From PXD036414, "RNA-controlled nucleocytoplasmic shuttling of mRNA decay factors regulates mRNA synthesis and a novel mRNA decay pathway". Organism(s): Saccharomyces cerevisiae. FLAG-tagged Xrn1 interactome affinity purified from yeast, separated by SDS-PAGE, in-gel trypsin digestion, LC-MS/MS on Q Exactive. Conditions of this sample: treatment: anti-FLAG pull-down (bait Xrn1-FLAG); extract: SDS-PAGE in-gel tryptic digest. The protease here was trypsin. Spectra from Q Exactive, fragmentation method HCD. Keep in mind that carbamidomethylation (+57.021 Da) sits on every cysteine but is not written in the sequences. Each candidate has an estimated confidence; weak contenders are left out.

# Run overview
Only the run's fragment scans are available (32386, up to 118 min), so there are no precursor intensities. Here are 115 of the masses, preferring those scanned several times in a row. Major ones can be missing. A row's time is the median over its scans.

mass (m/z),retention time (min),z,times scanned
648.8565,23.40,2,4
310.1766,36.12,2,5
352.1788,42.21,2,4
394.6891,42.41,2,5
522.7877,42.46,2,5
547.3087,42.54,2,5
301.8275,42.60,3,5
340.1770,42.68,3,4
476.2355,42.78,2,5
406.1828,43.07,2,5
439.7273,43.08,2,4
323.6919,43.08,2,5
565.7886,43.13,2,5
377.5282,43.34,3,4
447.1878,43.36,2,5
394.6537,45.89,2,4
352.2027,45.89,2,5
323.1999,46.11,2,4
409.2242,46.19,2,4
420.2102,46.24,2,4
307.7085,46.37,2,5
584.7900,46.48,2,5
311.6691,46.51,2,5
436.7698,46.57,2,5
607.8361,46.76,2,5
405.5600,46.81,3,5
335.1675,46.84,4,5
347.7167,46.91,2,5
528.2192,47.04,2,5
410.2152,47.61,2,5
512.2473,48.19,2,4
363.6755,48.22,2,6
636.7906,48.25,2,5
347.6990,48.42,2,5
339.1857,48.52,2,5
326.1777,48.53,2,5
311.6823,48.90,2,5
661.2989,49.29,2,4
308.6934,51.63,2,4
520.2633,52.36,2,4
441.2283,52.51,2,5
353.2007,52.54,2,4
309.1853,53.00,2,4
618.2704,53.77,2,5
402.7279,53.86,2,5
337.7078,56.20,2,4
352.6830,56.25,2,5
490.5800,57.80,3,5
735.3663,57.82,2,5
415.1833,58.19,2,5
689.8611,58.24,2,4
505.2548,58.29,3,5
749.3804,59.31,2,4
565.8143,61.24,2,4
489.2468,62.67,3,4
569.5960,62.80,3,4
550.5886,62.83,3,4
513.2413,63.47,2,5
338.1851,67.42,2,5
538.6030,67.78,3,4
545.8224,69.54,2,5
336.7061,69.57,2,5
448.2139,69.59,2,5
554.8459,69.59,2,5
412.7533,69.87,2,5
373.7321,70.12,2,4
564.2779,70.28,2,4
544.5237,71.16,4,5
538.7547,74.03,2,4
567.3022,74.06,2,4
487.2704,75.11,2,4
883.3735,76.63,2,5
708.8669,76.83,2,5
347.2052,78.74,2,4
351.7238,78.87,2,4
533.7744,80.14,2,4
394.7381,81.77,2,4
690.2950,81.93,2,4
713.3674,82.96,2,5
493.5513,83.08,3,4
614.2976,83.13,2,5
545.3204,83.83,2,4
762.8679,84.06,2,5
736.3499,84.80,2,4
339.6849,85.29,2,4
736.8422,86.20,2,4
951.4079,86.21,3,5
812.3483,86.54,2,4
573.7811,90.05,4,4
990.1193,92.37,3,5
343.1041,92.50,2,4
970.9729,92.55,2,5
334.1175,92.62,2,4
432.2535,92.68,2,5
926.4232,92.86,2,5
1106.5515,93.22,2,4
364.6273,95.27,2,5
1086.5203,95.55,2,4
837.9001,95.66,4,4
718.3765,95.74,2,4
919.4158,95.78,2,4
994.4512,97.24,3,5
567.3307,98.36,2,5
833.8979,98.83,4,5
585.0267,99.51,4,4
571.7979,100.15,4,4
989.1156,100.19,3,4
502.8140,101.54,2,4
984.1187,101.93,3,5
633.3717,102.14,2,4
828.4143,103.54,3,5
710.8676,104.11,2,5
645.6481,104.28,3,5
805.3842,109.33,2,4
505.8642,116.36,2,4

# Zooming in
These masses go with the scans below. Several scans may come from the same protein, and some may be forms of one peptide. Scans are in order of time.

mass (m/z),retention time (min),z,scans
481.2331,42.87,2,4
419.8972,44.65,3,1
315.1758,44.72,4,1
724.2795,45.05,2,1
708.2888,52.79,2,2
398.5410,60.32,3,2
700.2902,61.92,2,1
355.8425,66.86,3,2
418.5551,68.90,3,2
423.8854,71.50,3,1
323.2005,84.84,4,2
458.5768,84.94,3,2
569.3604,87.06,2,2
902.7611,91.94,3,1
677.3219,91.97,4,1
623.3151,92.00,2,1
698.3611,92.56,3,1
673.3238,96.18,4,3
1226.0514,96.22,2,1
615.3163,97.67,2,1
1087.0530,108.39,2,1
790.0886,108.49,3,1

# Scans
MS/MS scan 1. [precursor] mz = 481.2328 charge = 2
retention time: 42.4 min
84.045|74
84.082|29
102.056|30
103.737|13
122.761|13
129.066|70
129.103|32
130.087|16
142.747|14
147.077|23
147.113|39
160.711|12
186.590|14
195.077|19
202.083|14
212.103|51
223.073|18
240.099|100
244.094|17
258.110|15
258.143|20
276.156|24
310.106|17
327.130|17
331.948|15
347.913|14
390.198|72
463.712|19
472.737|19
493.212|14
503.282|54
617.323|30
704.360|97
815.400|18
Marked peaks:
147.113  y1 +K
276.156  y2 +E
390.198  y3 +N
503.282  y4 +L
617.323  y5 +N
704.360  y6 +S
258.110  b2 +EQ
129.103  y1-H2O
130.087  y1-NH3
258.143  y2-H2O
815.400  y7-NH3
240.099  b2-H2O
327.130  b3-H2O
102.056  a1
202.083  int SN
244.094  int NE
84.045  immonium E-H2O
84.082  immonium K-NH3
Matches:
1. EQSNLNEK (almost certain, 99%)

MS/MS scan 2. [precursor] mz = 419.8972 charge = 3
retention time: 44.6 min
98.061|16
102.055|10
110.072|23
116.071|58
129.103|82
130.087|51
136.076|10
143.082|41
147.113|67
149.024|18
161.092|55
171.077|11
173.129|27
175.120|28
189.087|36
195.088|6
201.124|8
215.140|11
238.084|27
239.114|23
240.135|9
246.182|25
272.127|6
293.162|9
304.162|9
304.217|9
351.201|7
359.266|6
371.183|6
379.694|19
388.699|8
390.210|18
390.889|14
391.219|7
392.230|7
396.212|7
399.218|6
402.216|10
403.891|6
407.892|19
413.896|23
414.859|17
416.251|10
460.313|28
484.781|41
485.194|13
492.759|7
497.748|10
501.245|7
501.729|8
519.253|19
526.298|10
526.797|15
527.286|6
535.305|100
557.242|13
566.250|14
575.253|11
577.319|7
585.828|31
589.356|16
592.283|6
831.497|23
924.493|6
Marked peaks:
147.113  y1 +K
246.182  y2 +V
359.266  y3 +L
460.313  y4 +T
589.356  y5 +E
831.497  y7 +NK
416.251  y7(2+)
484.781  y8(2+) +H
535.305  y9(2+) +T
585.828  y10(2+) +T
390.889  y10(3+)
189.087  b2 +ST
129.103  y1-H2O
130.087  y1-NH3
526.298  y9-H2O(2+)
526.797  y9-NH3(2+)
577.319  y10-NH3(2+)
171.077  b2-H2O
272.127  b3-H2O
497.748  b9-H2O(2+)
161.092  a2
413.896  precursor-H2O(3+)
215.140  int TL
239.114  int TH
102.055  immonium E
110.072  immonium H
Matches:
1. STTHNKETLVK (almost certain, 99%)

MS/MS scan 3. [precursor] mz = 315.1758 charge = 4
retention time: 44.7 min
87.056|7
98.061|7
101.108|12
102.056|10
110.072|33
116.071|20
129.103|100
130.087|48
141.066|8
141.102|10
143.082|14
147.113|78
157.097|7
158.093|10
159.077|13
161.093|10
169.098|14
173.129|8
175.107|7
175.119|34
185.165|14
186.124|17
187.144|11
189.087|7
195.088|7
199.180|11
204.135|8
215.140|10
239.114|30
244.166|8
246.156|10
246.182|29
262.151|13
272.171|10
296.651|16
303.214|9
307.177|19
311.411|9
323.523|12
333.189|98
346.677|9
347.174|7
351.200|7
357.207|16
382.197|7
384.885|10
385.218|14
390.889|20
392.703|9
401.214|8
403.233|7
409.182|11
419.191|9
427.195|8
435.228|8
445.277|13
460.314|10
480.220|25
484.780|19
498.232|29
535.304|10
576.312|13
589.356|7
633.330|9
The same neutral mass as scan 2, in a different charge state and at about the same time. Recurring here: scan 2's b2, y1, y2, y4, y5, y8(2+), y9(2+) and y10(3+).
Marked peaks:
147.113  y1 +K
246.182  y2 +V
460.314  y4 +TL
589.356  y5 +E
484.780  y8(2+) +HNK
323.523  y8(3+)
535.304  y9(2+) +T
357.207  y9(3+)
390.889  y10(3+) +T
189.087  b2 +ST
427.195  b4 +TH
129.103  y1-H2O
130.087  y1-NH3
409.182  b4-H2O
161.093  a2
87.056  immonium N
101.108  immonium K
102.056  immonium E
110.072  immonium H
Matches:
1. STTHNKETLVK (almost certain, 99%)

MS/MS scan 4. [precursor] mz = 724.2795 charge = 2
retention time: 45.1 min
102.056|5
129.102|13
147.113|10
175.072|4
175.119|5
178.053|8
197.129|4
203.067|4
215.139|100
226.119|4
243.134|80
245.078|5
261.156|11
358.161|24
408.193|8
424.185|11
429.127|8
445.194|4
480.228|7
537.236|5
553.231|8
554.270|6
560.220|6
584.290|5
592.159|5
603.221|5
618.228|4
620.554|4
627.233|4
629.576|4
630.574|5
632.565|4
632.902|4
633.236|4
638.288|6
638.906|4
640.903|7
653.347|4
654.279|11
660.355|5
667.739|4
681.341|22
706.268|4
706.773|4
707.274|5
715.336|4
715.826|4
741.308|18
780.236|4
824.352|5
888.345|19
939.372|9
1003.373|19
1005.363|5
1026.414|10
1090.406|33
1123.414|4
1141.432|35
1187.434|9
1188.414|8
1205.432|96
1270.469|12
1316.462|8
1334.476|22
Marked peaks:
147.113  y1 +K
261.156  y2 +N
424.185  y3 +M(diox)
553.231  y4 +E
654.279  y5 +T
741.308  y6 +S
888.345  y7 +M(ox)
1003.373  y8 +D
1090.406  y9 +S
1205.432  y10 +D
603.221  y10(2+)
1334.476  y11 +E
667.739  y11(2+)
243.134  b2 +IE
358.161  b3 +D
445.194  b4 +S
560.220  b5 +D
129.102  y1-H2O
824.352  y7-CH4SO
939.372  y8-CH4SO
1141.432  y10-CH4SO
1188.414  y10-NH3
1270.469  y11-CH4SO
1316.462  y11-H2O
1123.414  b10-CH4SO
215.139  a2
175.072  int DS-CO
203.067  int DS
245.078  int ED
102.056  immonium E
Matches:
1. IEDSDM(ox)STEM(diox)NK (highly likely, 90%)

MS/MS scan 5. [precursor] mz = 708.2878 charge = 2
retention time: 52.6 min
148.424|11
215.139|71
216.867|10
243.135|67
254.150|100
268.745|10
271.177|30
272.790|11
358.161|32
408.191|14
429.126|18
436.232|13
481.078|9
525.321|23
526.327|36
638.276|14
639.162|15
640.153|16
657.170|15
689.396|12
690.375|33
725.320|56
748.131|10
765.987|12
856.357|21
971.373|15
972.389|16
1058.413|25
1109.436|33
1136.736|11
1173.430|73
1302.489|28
Against scan 4, the neutral mass is about 31.98 Da lighter. Shared peaks include that scan's b2 and b3. Moved by the same mass: scan 4's y7 to 856.357, y8 to 971.373, y9 to 1058.413, y10 to 1173.430, y11 to 1302.489.
Marked peaks:
408.191  y3 +M(ox)NK
638.276  y5 +TE
725.320  y6 +S
856.357  y7 +M
971.373  y8 +D
1058.413  y9 +S
1173.430  y10 +D
1302.489  y11 +E
243.135  b2 +IE
358.161  b3 +D
1109.436  y10-CH4SO
215.139  a2
Matches:
1. IEDSDMSTEM(ox)NK (almost certain, 99%)

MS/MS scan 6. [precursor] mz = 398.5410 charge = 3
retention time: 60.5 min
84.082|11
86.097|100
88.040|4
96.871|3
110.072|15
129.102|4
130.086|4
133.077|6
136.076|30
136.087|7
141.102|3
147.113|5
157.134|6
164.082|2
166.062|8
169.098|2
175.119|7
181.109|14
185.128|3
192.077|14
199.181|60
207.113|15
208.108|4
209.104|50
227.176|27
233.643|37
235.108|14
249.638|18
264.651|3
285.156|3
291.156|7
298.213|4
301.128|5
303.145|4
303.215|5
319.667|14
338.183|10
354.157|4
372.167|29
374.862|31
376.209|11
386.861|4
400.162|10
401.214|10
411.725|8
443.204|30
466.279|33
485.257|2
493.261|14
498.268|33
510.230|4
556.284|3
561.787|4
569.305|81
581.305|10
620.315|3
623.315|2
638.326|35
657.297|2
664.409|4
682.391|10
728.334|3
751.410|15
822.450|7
Marked peaks:
147.113  y1 +K
303.215  y2 +R
466.279  y3 +Y
233.643  y3(2+)
581.305  y4 +D
291.156  y4(2+)
638.326  y5 +G
319.667  y5(2+)
751.410  y6 +L
376.209  y6(2+)
822.450  y7 +A
411.725  y7(2+)
493.261  y8(2+) +Y
561.787  y9(2+) +H
374.862  y9(3+)
209.104  b2 +AH
372.167  b3 +Y
443.204  b4 +A
556.284  b5 +L
728.334  b7 +GD
129.102  y1-H2O
130.086  y1-NH3
620.315  y5-H2O
354.157  b3-H2O
181.109  a2
157.134  int AL-CO
185.128  int AL
207.113  int YA-CO
235.108  int YA
301.128  int HY
84.082  immonium K-NH3
86.097  immonium L/I
88.040  immonium D
110.072  immonium H
136.076  immonium Y
Matches:
1. AHYALGDYRK (almost certain, 99%)

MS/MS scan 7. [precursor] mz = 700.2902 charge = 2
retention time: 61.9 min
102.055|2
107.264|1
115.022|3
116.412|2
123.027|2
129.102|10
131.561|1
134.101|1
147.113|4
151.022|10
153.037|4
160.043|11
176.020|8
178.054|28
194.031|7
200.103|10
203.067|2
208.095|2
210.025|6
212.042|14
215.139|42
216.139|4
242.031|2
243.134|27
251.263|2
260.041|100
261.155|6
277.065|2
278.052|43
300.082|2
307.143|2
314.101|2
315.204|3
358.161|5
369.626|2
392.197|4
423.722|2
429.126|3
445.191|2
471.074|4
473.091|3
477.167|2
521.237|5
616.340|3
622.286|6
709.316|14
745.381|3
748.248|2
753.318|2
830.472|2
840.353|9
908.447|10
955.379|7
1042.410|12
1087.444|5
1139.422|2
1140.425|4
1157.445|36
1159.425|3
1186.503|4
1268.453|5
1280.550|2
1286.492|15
Against scan 5, the neutral mass is about 16.00 Da lighter. The peaks in common include scan 5's b2 and b3. Shifted by that mass: scan 5's y3 to 392.197, y5 to 622.286, y6 to 709.316, y7 to 840.353, y8 to 955.379.
Marked peaks:
147.113  y1 +K
261.155  y2 +N
392.197  y3 +M
521.237  y4 +E
622.286  y5 +T
709.316  y6 +S
840.353  y7 +M
955.379  y8 +D
1042.410  y9 +S
1157.445  y10 +D
1286.492  y11 +E
243.134  b2 +IE
358.161  b3 +D
445.191  b4 +S
1139.422  b10
129.102  y1-H2O
1140.425  y10-NH3
215.139  a2
102.055  immonium E
Matches:
1. IEDSDMSTEMNK (almost certain, 99%)

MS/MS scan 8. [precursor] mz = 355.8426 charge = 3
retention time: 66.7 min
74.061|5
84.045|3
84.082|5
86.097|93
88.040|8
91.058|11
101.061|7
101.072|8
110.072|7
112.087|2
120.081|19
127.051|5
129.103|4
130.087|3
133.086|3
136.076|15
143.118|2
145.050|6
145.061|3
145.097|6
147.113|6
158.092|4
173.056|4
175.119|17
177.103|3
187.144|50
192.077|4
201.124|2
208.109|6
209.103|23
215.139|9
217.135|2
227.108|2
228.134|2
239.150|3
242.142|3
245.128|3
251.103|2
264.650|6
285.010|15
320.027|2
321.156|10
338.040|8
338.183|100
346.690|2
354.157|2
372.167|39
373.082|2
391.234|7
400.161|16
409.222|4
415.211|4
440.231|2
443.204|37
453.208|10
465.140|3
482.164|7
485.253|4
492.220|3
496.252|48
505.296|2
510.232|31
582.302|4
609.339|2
Relative to scan 6, the neutral mass is about 128.10 Da lighter. The peaks in common include that scan's b2, b3 and b4. Moved by the same mass, divided by the ion's charge: scan 6's y2 to 175.119 (y1 here), y3 to 338.183 (y2 here), y4 to 453.208 (y3 here), y4(2+) to 227.108 (y3(2+) here), y5 to 510.232 (y4 here).
Marked peaks:
175.119  y1 +R
338.183  y2 +Y
453.208  y3 +D
227.108  y3(2+)
510.232  y4 +G
209.103  b2 +AH
372.167  b3 +Y
443.204  b4 +A
158.092  y1-NH3
321.156  y2-NH3
492.220  y4-H2O
354.157  b3-H2O
415.211  a4
145.061  int GD-CO
173.056  int GD
485.253  int HYAL
86.097  immonium L/I
88.040  immonium D
110.072  immonium H
112.087  immonium R-NH3
136.076  immonium Y
Matches:
1. AHYALGDYR (almost certain, 99%)

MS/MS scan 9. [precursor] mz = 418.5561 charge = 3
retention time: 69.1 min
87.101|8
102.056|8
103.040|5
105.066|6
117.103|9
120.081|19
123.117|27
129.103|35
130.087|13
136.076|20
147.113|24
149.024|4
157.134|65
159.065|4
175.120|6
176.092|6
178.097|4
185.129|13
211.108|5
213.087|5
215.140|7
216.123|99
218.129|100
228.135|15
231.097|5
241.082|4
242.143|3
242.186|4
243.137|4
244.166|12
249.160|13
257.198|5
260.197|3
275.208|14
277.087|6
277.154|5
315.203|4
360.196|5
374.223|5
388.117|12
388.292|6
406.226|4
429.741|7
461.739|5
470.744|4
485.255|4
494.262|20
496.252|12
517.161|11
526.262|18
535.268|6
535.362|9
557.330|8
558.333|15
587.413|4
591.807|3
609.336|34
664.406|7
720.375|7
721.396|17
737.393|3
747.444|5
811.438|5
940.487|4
Marked peaks:
147.113  y1 +K
275.208  y2 +K
388.292  y3 +I
535.362  y4 +F
664.406  y5 +E
811.438  y6 +M(ox)
406.226  y6(2+)
940.487  y7 +E
470.744  y7(2+)
535.268  y8(2+) +E
591.807  y9(2+) +L
185.129  b2 +AL
129.103  y1-H2O
130.087  y1-NH3
257.198  y2-H2O
747.444  y6-CH4SO
374.223  y6-CH4SO(2+)
461.739  y7-H2O(2+)
526.262  y8-H2O(2+)
157.134  a2
102.056  immonium E
120.081  immonium F
Matches:
1. ALEEM(ox)EFIKK (almost certain, 99%)

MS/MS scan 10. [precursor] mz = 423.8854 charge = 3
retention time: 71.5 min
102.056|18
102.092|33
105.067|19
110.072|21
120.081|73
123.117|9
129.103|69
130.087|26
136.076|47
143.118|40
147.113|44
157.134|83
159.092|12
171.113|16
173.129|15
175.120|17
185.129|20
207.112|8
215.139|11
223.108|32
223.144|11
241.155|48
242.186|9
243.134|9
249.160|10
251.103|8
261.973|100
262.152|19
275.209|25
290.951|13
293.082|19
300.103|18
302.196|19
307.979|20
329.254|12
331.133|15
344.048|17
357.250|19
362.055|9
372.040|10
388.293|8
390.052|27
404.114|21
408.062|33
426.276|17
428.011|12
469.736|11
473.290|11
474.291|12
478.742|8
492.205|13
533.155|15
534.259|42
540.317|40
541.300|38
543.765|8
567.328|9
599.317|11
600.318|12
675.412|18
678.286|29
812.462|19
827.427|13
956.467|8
Against scan 9, this peptide measures about 15.99 Da heavier. Recurring here: scan 9's b2, y1, y2 and y3. Moved by the same mass, divided by the ion's charge: scan 9's y6 to 827.427, y7 to 956.467, y7(2+) to 478.742.
Marked peaks:
147.113  y1 +K
275.209  y2 +K
388.293  y3 +I
827.427  y6 +M(diox)EF
956.467  y7 +E
478.742  y7(2+)
185.129  b2 +AL
129.103  y1-H2O
130.087  y1-NH3
469.736  y7-H2O(2+)
534.259  y8-H2O(2+)
157.134  a2
102.056  immonium E
120.081  immonium F
Matches:
1. ALEEM(diox)EFIKK (highly likely, 85%)

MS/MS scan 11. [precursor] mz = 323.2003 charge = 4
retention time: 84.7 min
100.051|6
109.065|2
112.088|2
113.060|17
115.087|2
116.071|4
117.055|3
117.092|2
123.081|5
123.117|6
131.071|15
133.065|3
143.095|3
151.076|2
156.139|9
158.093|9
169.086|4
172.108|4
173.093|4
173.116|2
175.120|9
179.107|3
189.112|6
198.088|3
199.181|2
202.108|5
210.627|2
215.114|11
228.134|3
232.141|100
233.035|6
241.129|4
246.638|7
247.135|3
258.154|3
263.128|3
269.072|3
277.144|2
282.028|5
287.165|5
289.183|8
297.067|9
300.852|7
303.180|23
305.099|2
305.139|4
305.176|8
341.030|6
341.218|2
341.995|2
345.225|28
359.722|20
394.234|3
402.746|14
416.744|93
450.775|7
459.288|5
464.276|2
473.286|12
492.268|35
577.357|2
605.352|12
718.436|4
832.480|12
Marked peaks:
175.120  y1 +R
232.141  y2 +G
345.225  y3 +L
173.116  y3(2+)
258.154  b2 +TR
492.268  b4 +PH
246.638  b4(2+)
605.352  b5 +I
303.180  b5(2+)
718.436  b6 +L
359.722  b6(2+)
832.480  b7 +N
416.744  b7(2+)
473.286  b8(2+) +L
158.093  y1-NH3
215.114  y2-NH3
241.129  b2-NH3
464.276  b8-H2O(2+)
577.357  a5
228.134  int LN
341.218  int ILN
112.088  immonium R-NH3
Matches:
1. TRPHILNLLGR (almost certain, 99%)

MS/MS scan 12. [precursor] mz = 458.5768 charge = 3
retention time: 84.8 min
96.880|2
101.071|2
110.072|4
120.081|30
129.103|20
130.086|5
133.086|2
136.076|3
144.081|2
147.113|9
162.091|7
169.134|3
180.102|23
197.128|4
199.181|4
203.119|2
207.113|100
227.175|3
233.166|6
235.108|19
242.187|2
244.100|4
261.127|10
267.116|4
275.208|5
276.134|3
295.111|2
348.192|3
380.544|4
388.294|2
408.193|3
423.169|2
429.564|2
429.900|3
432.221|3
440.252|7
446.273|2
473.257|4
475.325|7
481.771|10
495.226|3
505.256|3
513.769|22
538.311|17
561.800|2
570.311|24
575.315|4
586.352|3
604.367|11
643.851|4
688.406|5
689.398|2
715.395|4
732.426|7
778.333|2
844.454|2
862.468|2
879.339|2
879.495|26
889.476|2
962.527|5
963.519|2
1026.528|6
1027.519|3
Marked peaks:
147.113  y1 +K
275.208  y2 +K
388.294  y3 +L
475.325  y4 +S
604.367  y5 +E
732.426  y6 +Q
879.495  y7 +F
440.252  y7(2+)
1026.528  y8 +M(ox)
513.769  y8(2+)
570.311  y9(2+) +I
380.544  y9(3+)
643.851  y10(2+) +F
429.564  y10(3+)
235.108  b2 +SF
348.192  b3 +I
495.226  b4 +M(ox)
129.103  y1-H2O
130.086  y1-NH3
586.352  y5-H2O
715.395  y6-NH3
862.468  y7-NH3
962.527  y8-CH4SO
481.771  y8-CH4SO(2+)
505.256  y8-NH3(2+)
538.311  y9-CH4SO(2+)
561.800  y9-NH3(2+)
207.113  a2
242.187  int LK
261.127  int IM(ox)
267.116  int M(ox)F-CO
276.134  int FQ
295.111  int M(ox)F
408.193  int FIM(ox)
423.169  int M(ox)FQ
101.071  immonium Q
120.081  immonium F
429.900  y10(3+) iso1
Matches:
1. SFIM(ox)FQESLKK (almost certain, 99%)

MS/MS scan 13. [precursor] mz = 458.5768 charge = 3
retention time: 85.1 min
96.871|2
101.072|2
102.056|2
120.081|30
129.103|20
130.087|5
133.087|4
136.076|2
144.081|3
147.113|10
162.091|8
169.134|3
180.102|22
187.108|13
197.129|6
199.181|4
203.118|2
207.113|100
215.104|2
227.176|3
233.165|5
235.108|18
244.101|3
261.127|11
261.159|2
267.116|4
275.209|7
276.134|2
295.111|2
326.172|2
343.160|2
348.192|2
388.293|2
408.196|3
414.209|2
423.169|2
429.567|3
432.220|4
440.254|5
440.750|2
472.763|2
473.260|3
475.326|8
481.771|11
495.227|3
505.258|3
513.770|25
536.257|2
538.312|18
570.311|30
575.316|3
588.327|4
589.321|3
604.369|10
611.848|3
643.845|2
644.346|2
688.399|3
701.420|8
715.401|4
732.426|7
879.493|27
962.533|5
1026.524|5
The same precursor as scan 12 and at about the same time. Recurring here: that scan's y6, y7, y7(2+), y8, y8(2+), y9(2+), y10(2+) and y10(3+).
Marked peaks:
147.113  y1 +K
275.209  y2 +K
388.293  y3 +L
475.326  y4 +S
604.369  y5 +E
732.426  y6 +Q
879.493  y7 +F
440.254  y7(2+)
1026.524  y8 +M(ox)
513.770  y8(2+)
570.311  y9(2+) +I
643.845  y10(2+) +F
429.567  y10(3+)
235.108  b2 +SF
348.192  b3 +I
495.227  b4 +M(ox)
129.103  y1-H2O
130.087  y1-NH3
715.401  y6-NH3
962.533  y8-CH4SO
481.771  y8-CH4SO(2+)
505.258  y8-NH3(2+)
538.312  y9-CH4SO(2+)
611.848  y10-CH4SO(2+)
207.113  a2
233.165  int FI-CO
261.127  int IM(ox)
261.159  int FI
267.116  int M(ox)F-CO
276.134  int FQ
295.111  int M(ox)F
408.196  int FIM(ox)
423.169  int M(ox)FQ
536.257  int IM(ox)FQ
101.072  immonium Q
102.056  immonium E
120.081  immonium F
644.346  y10(2+) iso1
Matches:
1. SFIM(ox)FQESLKK (almost certain, 99%)

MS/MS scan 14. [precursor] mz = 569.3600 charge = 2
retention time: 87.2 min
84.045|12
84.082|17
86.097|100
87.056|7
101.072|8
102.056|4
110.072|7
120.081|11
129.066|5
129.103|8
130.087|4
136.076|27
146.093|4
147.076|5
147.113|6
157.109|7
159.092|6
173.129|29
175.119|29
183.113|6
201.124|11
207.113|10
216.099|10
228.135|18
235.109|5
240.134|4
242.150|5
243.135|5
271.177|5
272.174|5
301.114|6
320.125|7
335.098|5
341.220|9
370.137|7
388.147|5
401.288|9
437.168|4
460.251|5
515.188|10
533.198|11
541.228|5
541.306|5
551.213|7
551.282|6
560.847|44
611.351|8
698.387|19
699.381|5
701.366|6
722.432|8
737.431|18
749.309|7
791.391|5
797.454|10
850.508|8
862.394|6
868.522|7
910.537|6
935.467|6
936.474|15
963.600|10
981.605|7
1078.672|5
Marked peaks:
175.119  y1 +R
401.288  y3 +IL
868.522  y8
981.605  y9 +L
737.431  b7
850.508  b8 +I
963.600  b9 +L
157.109  y1-H2O
271.177  y2-NH3
560.847  precursor-NH3(2+)
84.045  immonium E-H2O
86.097  immonium L/I
102.056  immonium E
Matches:
1. RLGPALEILR (almost certain, 99%)

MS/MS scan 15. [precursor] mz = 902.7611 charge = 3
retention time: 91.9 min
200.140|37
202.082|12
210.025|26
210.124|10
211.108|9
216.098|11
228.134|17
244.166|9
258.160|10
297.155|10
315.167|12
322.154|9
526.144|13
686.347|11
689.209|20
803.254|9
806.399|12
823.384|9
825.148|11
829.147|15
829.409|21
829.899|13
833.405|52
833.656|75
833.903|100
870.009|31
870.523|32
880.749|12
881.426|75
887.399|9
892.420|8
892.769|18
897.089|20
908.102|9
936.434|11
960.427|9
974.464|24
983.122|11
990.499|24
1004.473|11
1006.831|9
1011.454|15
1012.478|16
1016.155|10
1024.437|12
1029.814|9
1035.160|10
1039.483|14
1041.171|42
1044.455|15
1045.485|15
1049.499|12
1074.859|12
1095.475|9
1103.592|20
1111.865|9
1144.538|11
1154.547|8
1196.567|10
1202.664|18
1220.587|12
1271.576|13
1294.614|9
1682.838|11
Marked peaks:
322.154  y2 +M(ox)R
1024.437  y7
1095.475  y8 +A
686.347  b6
1044.455  b9 +NED
1271.576  b11 +VQ
806.399  b14(2+) +LNL
1682.838  b15 +A
823.384  y13-NH3(2+)
833.405  b15-NH3(2+)
881.426  precursor-CH4SO(3+)
897.089  precursor-NH3(3+)
833.903  b15-NH3(2+) iso1
Matches:
1. VRDSLDNEDVQLNLAHCYLEM(ox)R (highly likely, 90%)

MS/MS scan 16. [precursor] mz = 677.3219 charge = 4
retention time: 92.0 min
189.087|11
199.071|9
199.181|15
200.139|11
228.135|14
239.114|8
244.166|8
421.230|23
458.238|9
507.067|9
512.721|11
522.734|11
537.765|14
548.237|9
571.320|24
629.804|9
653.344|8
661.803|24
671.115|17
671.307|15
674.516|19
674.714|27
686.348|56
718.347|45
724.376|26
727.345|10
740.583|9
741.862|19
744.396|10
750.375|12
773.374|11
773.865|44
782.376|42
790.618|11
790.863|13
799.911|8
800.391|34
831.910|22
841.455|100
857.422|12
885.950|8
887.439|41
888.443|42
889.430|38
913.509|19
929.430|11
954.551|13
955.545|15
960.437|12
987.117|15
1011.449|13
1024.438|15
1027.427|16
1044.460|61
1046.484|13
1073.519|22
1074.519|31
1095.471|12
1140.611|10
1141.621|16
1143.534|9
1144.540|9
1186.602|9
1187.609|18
Same neutral mass as scan 15, in a different charge state and at about the same time. The peaks in common include that scan's b6, b9, y7 and y8.
Marked peaks:
727.345  y5
1024.438  y7 +HC
512.721  y7(2+)
1095.471  y8 +A
548.237  y8(2+)
661.803  y10(2+) +NL
718.347  y11(2+) +L
782.376  y12(2+) +Q
831.910  y13(2+) +V
889.430  y14(2+) +D
458.238  b4
571.320  b5 +L
686.348  b6 +D
800.391  b7 +N
929.430  b8 +E
1044.460  b9 +D
522.734  b9(2+)
1143.534  b10 +V
960.437  y7-CH4SO
629.804  y10-CH4SO(2+)
750.375  y12-CH4SO(2+)
773.374  y12-H2O(2+)
773.865  y12-NH3(2+)
799.911  y13-CH4SO(2+)
857.422  y14-CH4SO(2+)
1027.427  b9-NH3
200.139  int VQ-CO
228.135  int VQ
1144.540  b10 iso1
Matches:
1. VRDSLDNEDVQLNLAHCYLEM(ox)R (almost certain, 99%)

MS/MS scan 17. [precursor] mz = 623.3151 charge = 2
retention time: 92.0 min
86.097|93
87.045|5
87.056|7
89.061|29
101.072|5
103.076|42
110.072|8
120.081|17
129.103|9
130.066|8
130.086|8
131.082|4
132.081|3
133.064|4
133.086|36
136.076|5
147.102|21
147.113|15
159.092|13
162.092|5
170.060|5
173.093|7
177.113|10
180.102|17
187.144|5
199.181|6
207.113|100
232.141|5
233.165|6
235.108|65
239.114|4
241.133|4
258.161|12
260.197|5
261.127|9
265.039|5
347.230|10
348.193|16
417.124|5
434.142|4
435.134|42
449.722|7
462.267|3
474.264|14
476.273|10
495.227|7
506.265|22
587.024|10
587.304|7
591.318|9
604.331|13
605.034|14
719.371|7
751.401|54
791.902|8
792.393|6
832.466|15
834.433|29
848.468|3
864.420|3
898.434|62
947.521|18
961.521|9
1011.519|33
Compared with scan 12, this peptide measures about 128.09 Da lighter. Recurring here: scan 12's b2, b3, b4 and y1. Moved by the same mass: that scan's y3 to 260.197 (y2 here), y4 to 347.230 (y3 here), y5 to 476.273 (y4 here), y6 to 604.331 (y5 here), y7 to 751.401 (y6 here).
Marked peaks:
147.113  y1 +K
260.197  y2 +L
347.230  y3 +S
476.273  y4 +E
604.331  y5 +Q
751.401  y6 +F
898.434  y7 +M(ox)
449.722  y7(2+)
1011.519  y8 +I
506.265  y8(2+)
235.108  b2 +SF
348.193  b3 +I
495.227  b4 +M(ox)
129.103  y1-H2O
130.086  y1-NH3
587.304  y5-NH3
834.433  y7-CH4SO
947.521  y8-CH4SO
474.264  y8-CH4SO(2+)
207.113  a2
591.318  precursor-CH4SO(2+)
261.127  int IM(ox)
86.097  immonium L/I
101.072  immonium Q
120.081  immonium F
Matches:
1. SFIM(ox)FQESLK (almost certain, 99%)

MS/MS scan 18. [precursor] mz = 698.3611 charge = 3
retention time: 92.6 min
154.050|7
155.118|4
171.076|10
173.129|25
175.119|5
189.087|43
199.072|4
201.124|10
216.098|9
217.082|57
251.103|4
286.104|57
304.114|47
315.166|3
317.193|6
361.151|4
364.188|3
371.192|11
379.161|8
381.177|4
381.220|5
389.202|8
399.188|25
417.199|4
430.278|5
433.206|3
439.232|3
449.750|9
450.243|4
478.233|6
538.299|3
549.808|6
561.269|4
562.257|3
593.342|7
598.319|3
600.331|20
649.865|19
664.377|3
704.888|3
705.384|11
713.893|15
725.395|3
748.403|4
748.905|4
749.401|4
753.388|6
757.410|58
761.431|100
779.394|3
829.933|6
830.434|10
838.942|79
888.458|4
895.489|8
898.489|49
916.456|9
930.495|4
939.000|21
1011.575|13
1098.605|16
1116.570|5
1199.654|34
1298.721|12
Marked peaks:
175.119  y1 +R
317.193  y3 +AA
430.278  y4 +I
593.342  y5 +Y
664.377  y6 +A
761.431  y7 +P
381.220  y7(2+)
898.489  y8 +H
449.750  y8(2+)
1011.575  y9 +L
1098.605  y10 +S
549.808  y10(2+)
1199.654  y11 +T
600.331  y11(2+)
1298.721  y12 +V
649.865  y12(2+)
713.893  y13(2+) +Q
757.410  y14(2+) +S
838.942  y15(2+) +Y
895.489  y16(2+) +I
939.000  y17(2+) +S
217.082  b2 +SE
304.114  b3 +S
417.199  b4 +I
704.888  y13-H2O(2+)
705.384  y13-NH3(2+)
748.403  y14-H2O(2+)
829.933  y15-H2O(2+)
830.434  y15-NH3(2+)
930.495  y17-NH3(2+)
199.072  b2-H2O
286.104  b3-H2O
399.188  b4-H2O
562.257  b5-H2O
189.087  a2
389.202  a4
173.129  int SI-CO
201.124  int SI
216.098  int SQ
251.103  int YS
315.166  int SQV
361.151  int YSQ-H2O
364.188  int SIY
379.161  int YSQ
439.232  int TSLH
478.233  int YSQV
748.905  y14-H2O(2+) iso1
749.401  y14-H2O(2+) iso2
Matches:
1. SESIYSQVTSLHPAYIAAR (almost certain, 99%)

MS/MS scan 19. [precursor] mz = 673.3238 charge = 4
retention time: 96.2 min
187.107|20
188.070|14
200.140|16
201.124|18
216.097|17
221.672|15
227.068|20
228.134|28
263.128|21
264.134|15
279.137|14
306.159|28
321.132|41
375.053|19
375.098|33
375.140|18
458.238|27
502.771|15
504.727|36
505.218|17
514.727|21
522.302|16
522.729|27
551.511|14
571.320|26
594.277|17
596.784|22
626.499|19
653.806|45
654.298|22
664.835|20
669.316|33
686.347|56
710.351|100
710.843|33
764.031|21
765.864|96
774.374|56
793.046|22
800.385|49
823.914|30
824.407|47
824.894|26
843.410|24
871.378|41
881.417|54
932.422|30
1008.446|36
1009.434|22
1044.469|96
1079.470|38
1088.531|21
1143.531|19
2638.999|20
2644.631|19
Relative to scan 16, this peptide measures about 15.99 Da lighter. Shared peaks include scan 16's b4, b5, b6, b7, b9, b9(2+) and b10. Moved by the same mass, divided by the ion's charge: that scan's y7 to 1008.446, y7(2+) to 504.727, y8 to 1079.470, y10(2+) to 653.806, y11(2+) to 710.351.
Marked peaks:
306.159  y2 +MR
871.378  y6
1008.446  y7 +H
504.727  y7(2+)
1079.470  y8 +A
596.784  y9(2+) +L
653.806  y10(2+) +N
710.351  y11(2+) +L
774.374  y12(2+) +Q
823.914  y13(2+) +V
881.417  y14(2+) +D
458.238  b4
571.320  b5 +L
686.347  b6 +D
800.385  b7 +N
1044.469  b9 +ED
522.729  b9(2+)
1143.531  b10 +V
765.864  y12-NH3(2+)
669.316  b6-NH3
200.140  int VQ-CO
201.124  int SL
228.134  int VQ
Matches:
1. VRDSLDNEDVQLNLAHCYLEMR (almost certain, 99%)

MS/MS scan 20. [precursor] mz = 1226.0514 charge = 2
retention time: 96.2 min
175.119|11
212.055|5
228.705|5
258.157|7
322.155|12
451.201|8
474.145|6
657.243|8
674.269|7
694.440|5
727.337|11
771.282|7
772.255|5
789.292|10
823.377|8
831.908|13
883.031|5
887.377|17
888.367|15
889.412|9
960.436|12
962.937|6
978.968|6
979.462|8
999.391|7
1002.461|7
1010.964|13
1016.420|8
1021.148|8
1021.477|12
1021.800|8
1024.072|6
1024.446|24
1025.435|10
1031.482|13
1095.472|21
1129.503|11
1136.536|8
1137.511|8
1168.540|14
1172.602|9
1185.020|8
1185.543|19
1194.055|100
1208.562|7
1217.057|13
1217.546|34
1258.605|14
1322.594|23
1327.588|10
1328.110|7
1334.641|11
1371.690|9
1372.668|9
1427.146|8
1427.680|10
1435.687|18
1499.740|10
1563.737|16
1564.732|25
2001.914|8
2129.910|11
Against scan 16, the neutral mass is about 255.17 Da lighter. The peaks in common include that scan's y5, y7, y8, y13(2+) and y14(2+). Shifted by that mass: that scan's b8 to 674.269 (b6 here), b9 to 789.292 (b7 here), b10 to 888.367 (b8 here).
Marked peaks:
175.119  y1 +R
322.155  y2 +M(ox)
451.201  y3 +E
727.337  y5 +YL
887.377  y6 +C
1024.446  y7 +H
1095.472  y8 +A
1208.562  y9 +L
1322.594  y10 +N
1435.687  y11 +L
1563.737  y12 +Q
831.908  y13(2+) +V
889.412  y14(2+) +D
1010.964  y16(2+) +NE
1168.540  y19(2+) +SLD
674.269  b6
789.292  b7 +D
888.367  b8 +V
1016.420  b9 +Q
1129.503  b10 +L
1427.680  b13 +NLA
1564.732  b14 +H
258.157  y2-CH4SO
823.377  y6-CH4SO
960.436  y7-CH4SO
1031.482  y8-CH4SO
1258.605  y10-CH4SO
1371.690  y11-CH4SO
1499.740  y12-CH4SO
978.968  y16-CH4SO(2+)
1002.461  y16-NH3(2+)
1136.536  y19-CH4SO(2+)
657.243  b6-NH3
771.282  b7-H2O
772.255  b7-NH3
999.391  b9-NH3
1194.055  precursor-CH4SO(2+)
1217.057  precursor-H2O(2+)
1217.546  precursor-NH3(2+)
474.145  int DNED
979.462  y16-CH4SO(2+) iso1
Matches:
1. DSLDNEDVQLNLAHCYLEM(ox)R (almost certain, 99%)

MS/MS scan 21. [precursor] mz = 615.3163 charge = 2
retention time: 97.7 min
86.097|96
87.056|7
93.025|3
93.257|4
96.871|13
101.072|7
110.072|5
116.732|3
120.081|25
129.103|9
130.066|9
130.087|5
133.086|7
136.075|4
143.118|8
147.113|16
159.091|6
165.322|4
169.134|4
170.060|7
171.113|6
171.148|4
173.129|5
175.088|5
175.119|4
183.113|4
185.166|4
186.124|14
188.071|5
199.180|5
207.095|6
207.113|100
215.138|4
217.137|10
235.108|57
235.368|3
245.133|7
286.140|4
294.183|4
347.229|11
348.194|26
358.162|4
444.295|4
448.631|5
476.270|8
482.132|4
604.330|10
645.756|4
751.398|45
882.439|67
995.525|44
Relative to scan 17, this peptide measures about 16.00 Da lighter. Shared peaks include that scan's b2, b3, y1, y3, y4, y5 and y6. Moved by the same mass: scan 17's y7 to 882.439, y8 to 995.525.
Marked peaks:
147.113  y1 +K
347.229  y3 +SL
476.270  y4 +E
604.330  y5 +Q
751.398  y6 +F
882.439  y7 +M
995.525  y8 +I
235.108  b2 +SF
348.194  b3 +I
129.103  y1-H2O
130.087  y1-NH3
207.113  a2
217.137  int IM-CO
245.133  int IM
86.097  immonium L/I
101.072  immonium Q
120.081  immonium F
Matches:
1. SFIMFQESLK (almost certain, 99%)

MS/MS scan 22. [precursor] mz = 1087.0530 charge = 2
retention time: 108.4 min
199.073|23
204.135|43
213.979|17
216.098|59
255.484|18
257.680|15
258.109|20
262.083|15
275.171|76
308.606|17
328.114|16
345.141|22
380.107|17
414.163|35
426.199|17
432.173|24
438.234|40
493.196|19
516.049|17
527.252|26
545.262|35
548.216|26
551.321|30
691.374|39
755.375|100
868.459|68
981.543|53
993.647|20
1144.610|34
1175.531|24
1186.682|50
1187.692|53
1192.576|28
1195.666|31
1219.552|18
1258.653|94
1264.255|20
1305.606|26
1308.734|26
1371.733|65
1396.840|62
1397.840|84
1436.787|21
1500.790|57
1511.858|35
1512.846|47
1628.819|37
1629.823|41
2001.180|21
Marked peaks:
204.135  y2 +GK
275.171  y3 +A
438.234  y4 +Y
551.321  y5 +L
755.375  y7 +GM(ox)
868.459  y8 +L
981.543  y9 +I
1144.610  y10 +Y
1258.653  y11 +N
1371.733  y12 +L
1500.790  y13 +E
1628.819  y14 +Q
216.098  b2 +TN
345.141  b3 +E
432.173  b4 +S
545.262  b5 +L
691.374  y7-CH4SO
1436.787  y13-CH4SO
199.073  b2-NH3
328.114  b3-NH3
414.163  b4-H2O
527.252  b5-H2O
1175.531  b10-NH3
258.109  int QE
1629.823  y14 iso1
Matches:
1. TNESLQELNYILGM(ox)LYAGK (almost certain, 99%)

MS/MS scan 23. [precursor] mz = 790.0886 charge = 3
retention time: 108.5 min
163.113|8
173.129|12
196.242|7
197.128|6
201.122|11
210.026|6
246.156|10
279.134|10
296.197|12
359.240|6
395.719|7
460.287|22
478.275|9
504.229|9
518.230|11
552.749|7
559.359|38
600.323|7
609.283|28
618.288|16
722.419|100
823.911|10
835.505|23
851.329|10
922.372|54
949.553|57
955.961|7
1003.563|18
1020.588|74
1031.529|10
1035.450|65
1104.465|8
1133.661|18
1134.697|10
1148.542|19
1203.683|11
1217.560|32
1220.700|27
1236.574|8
Marked peaks:
246.156  y2 +AR
359.240  y3 +I
460.287  y4 +T
559.359  y5 +V
722.419  y6 +Y
835.505  y7 +L
949.553  y8 +N
1020.588  y9 +A
1133.661  y10 +L
1220.700  y11 +S
851.329  b7
922.372  b8 +A
1035.450  b9 +L
518.230  b9(2+)
1148.542  b10 +I
618.288  b11(2+) +S
823.911  b15(2+)
1003.563  y9-NH3
1203.683  y11-NH3
1217.560  b11-H2O
609.283  b11-H2O(2+)
173.129  int IS-CO
201.122  int IS
Matches:
1. YNSHDAYALISLANLYVTIAR (highly likely, 90%)

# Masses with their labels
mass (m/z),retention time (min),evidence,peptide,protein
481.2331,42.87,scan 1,EQSNLNEK,CTR9
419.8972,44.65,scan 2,STTHNKETLVK,CTR9
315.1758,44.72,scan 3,STTHNKETLVK,CTR9
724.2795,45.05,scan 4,IEDSDM(ox)STEM(diox)NK,CTR9
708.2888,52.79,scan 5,IEDSDMSTEM(ox)NK,CTR9
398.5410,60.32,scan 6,AHYALGDYRK,CTR9
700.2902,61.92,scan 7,IEDSDMSTEMNK,CTR9
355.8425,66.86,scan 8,AHYALGDYR,CTR9
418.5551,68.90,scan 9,ALEEM(ox)EFIKK,CTR9
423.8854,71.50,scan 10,ALEEM(diox)EFIKK,CTR9
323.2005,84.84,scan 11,TRPHILNLLGR,CTR9
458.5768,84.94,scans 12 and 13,SFIM(ox)FQESLKK,CTR9
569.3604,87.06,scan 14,RLGPALEILR,CTR9
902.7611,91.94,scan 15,VRDSLDNEDVQLNLAHCYLEM(ox)R,CTR9
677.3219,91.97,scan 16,VRDSLDNEDVQLNLAHCYLEM(ox)R,CTR9
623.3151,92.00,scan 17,SFIM(ox)FQESLK,CTR9
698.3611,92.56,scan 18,SESIYSQVTSLHPAYIAAR,CTR9
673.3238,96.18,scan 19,VRDSLDNEDVQLNLAHCYLEMR,CTR9
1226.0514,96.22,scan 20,DSLDNEDVQLNLAHCYLEM(ox)R,CTR9
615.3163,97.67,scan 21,SFIMFQESLK,CTR9
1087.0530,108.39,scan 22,TNESLQELNYILGM(ox)LYAGK,CTR9
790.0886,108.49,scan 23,YNSHDAYALISLANLYVTIAR,CTR9

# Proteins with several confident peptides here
- Scans 1, 2, 3, 4, 5, 6, 7, 8, 9, 10, 11, 12, 13, 14, 15, 16, 17, 18, 19, 20, 21, 22 and 23: 15 peptides of RNA polymerase-associated protein CTR9 (CTR9, P89105). These scans cover residues 347-367, 401-419, 433-440, 488-497, 558-576, 589-600, 631-662, 713-722, 724-745 and 766-776 of its 1077 residues.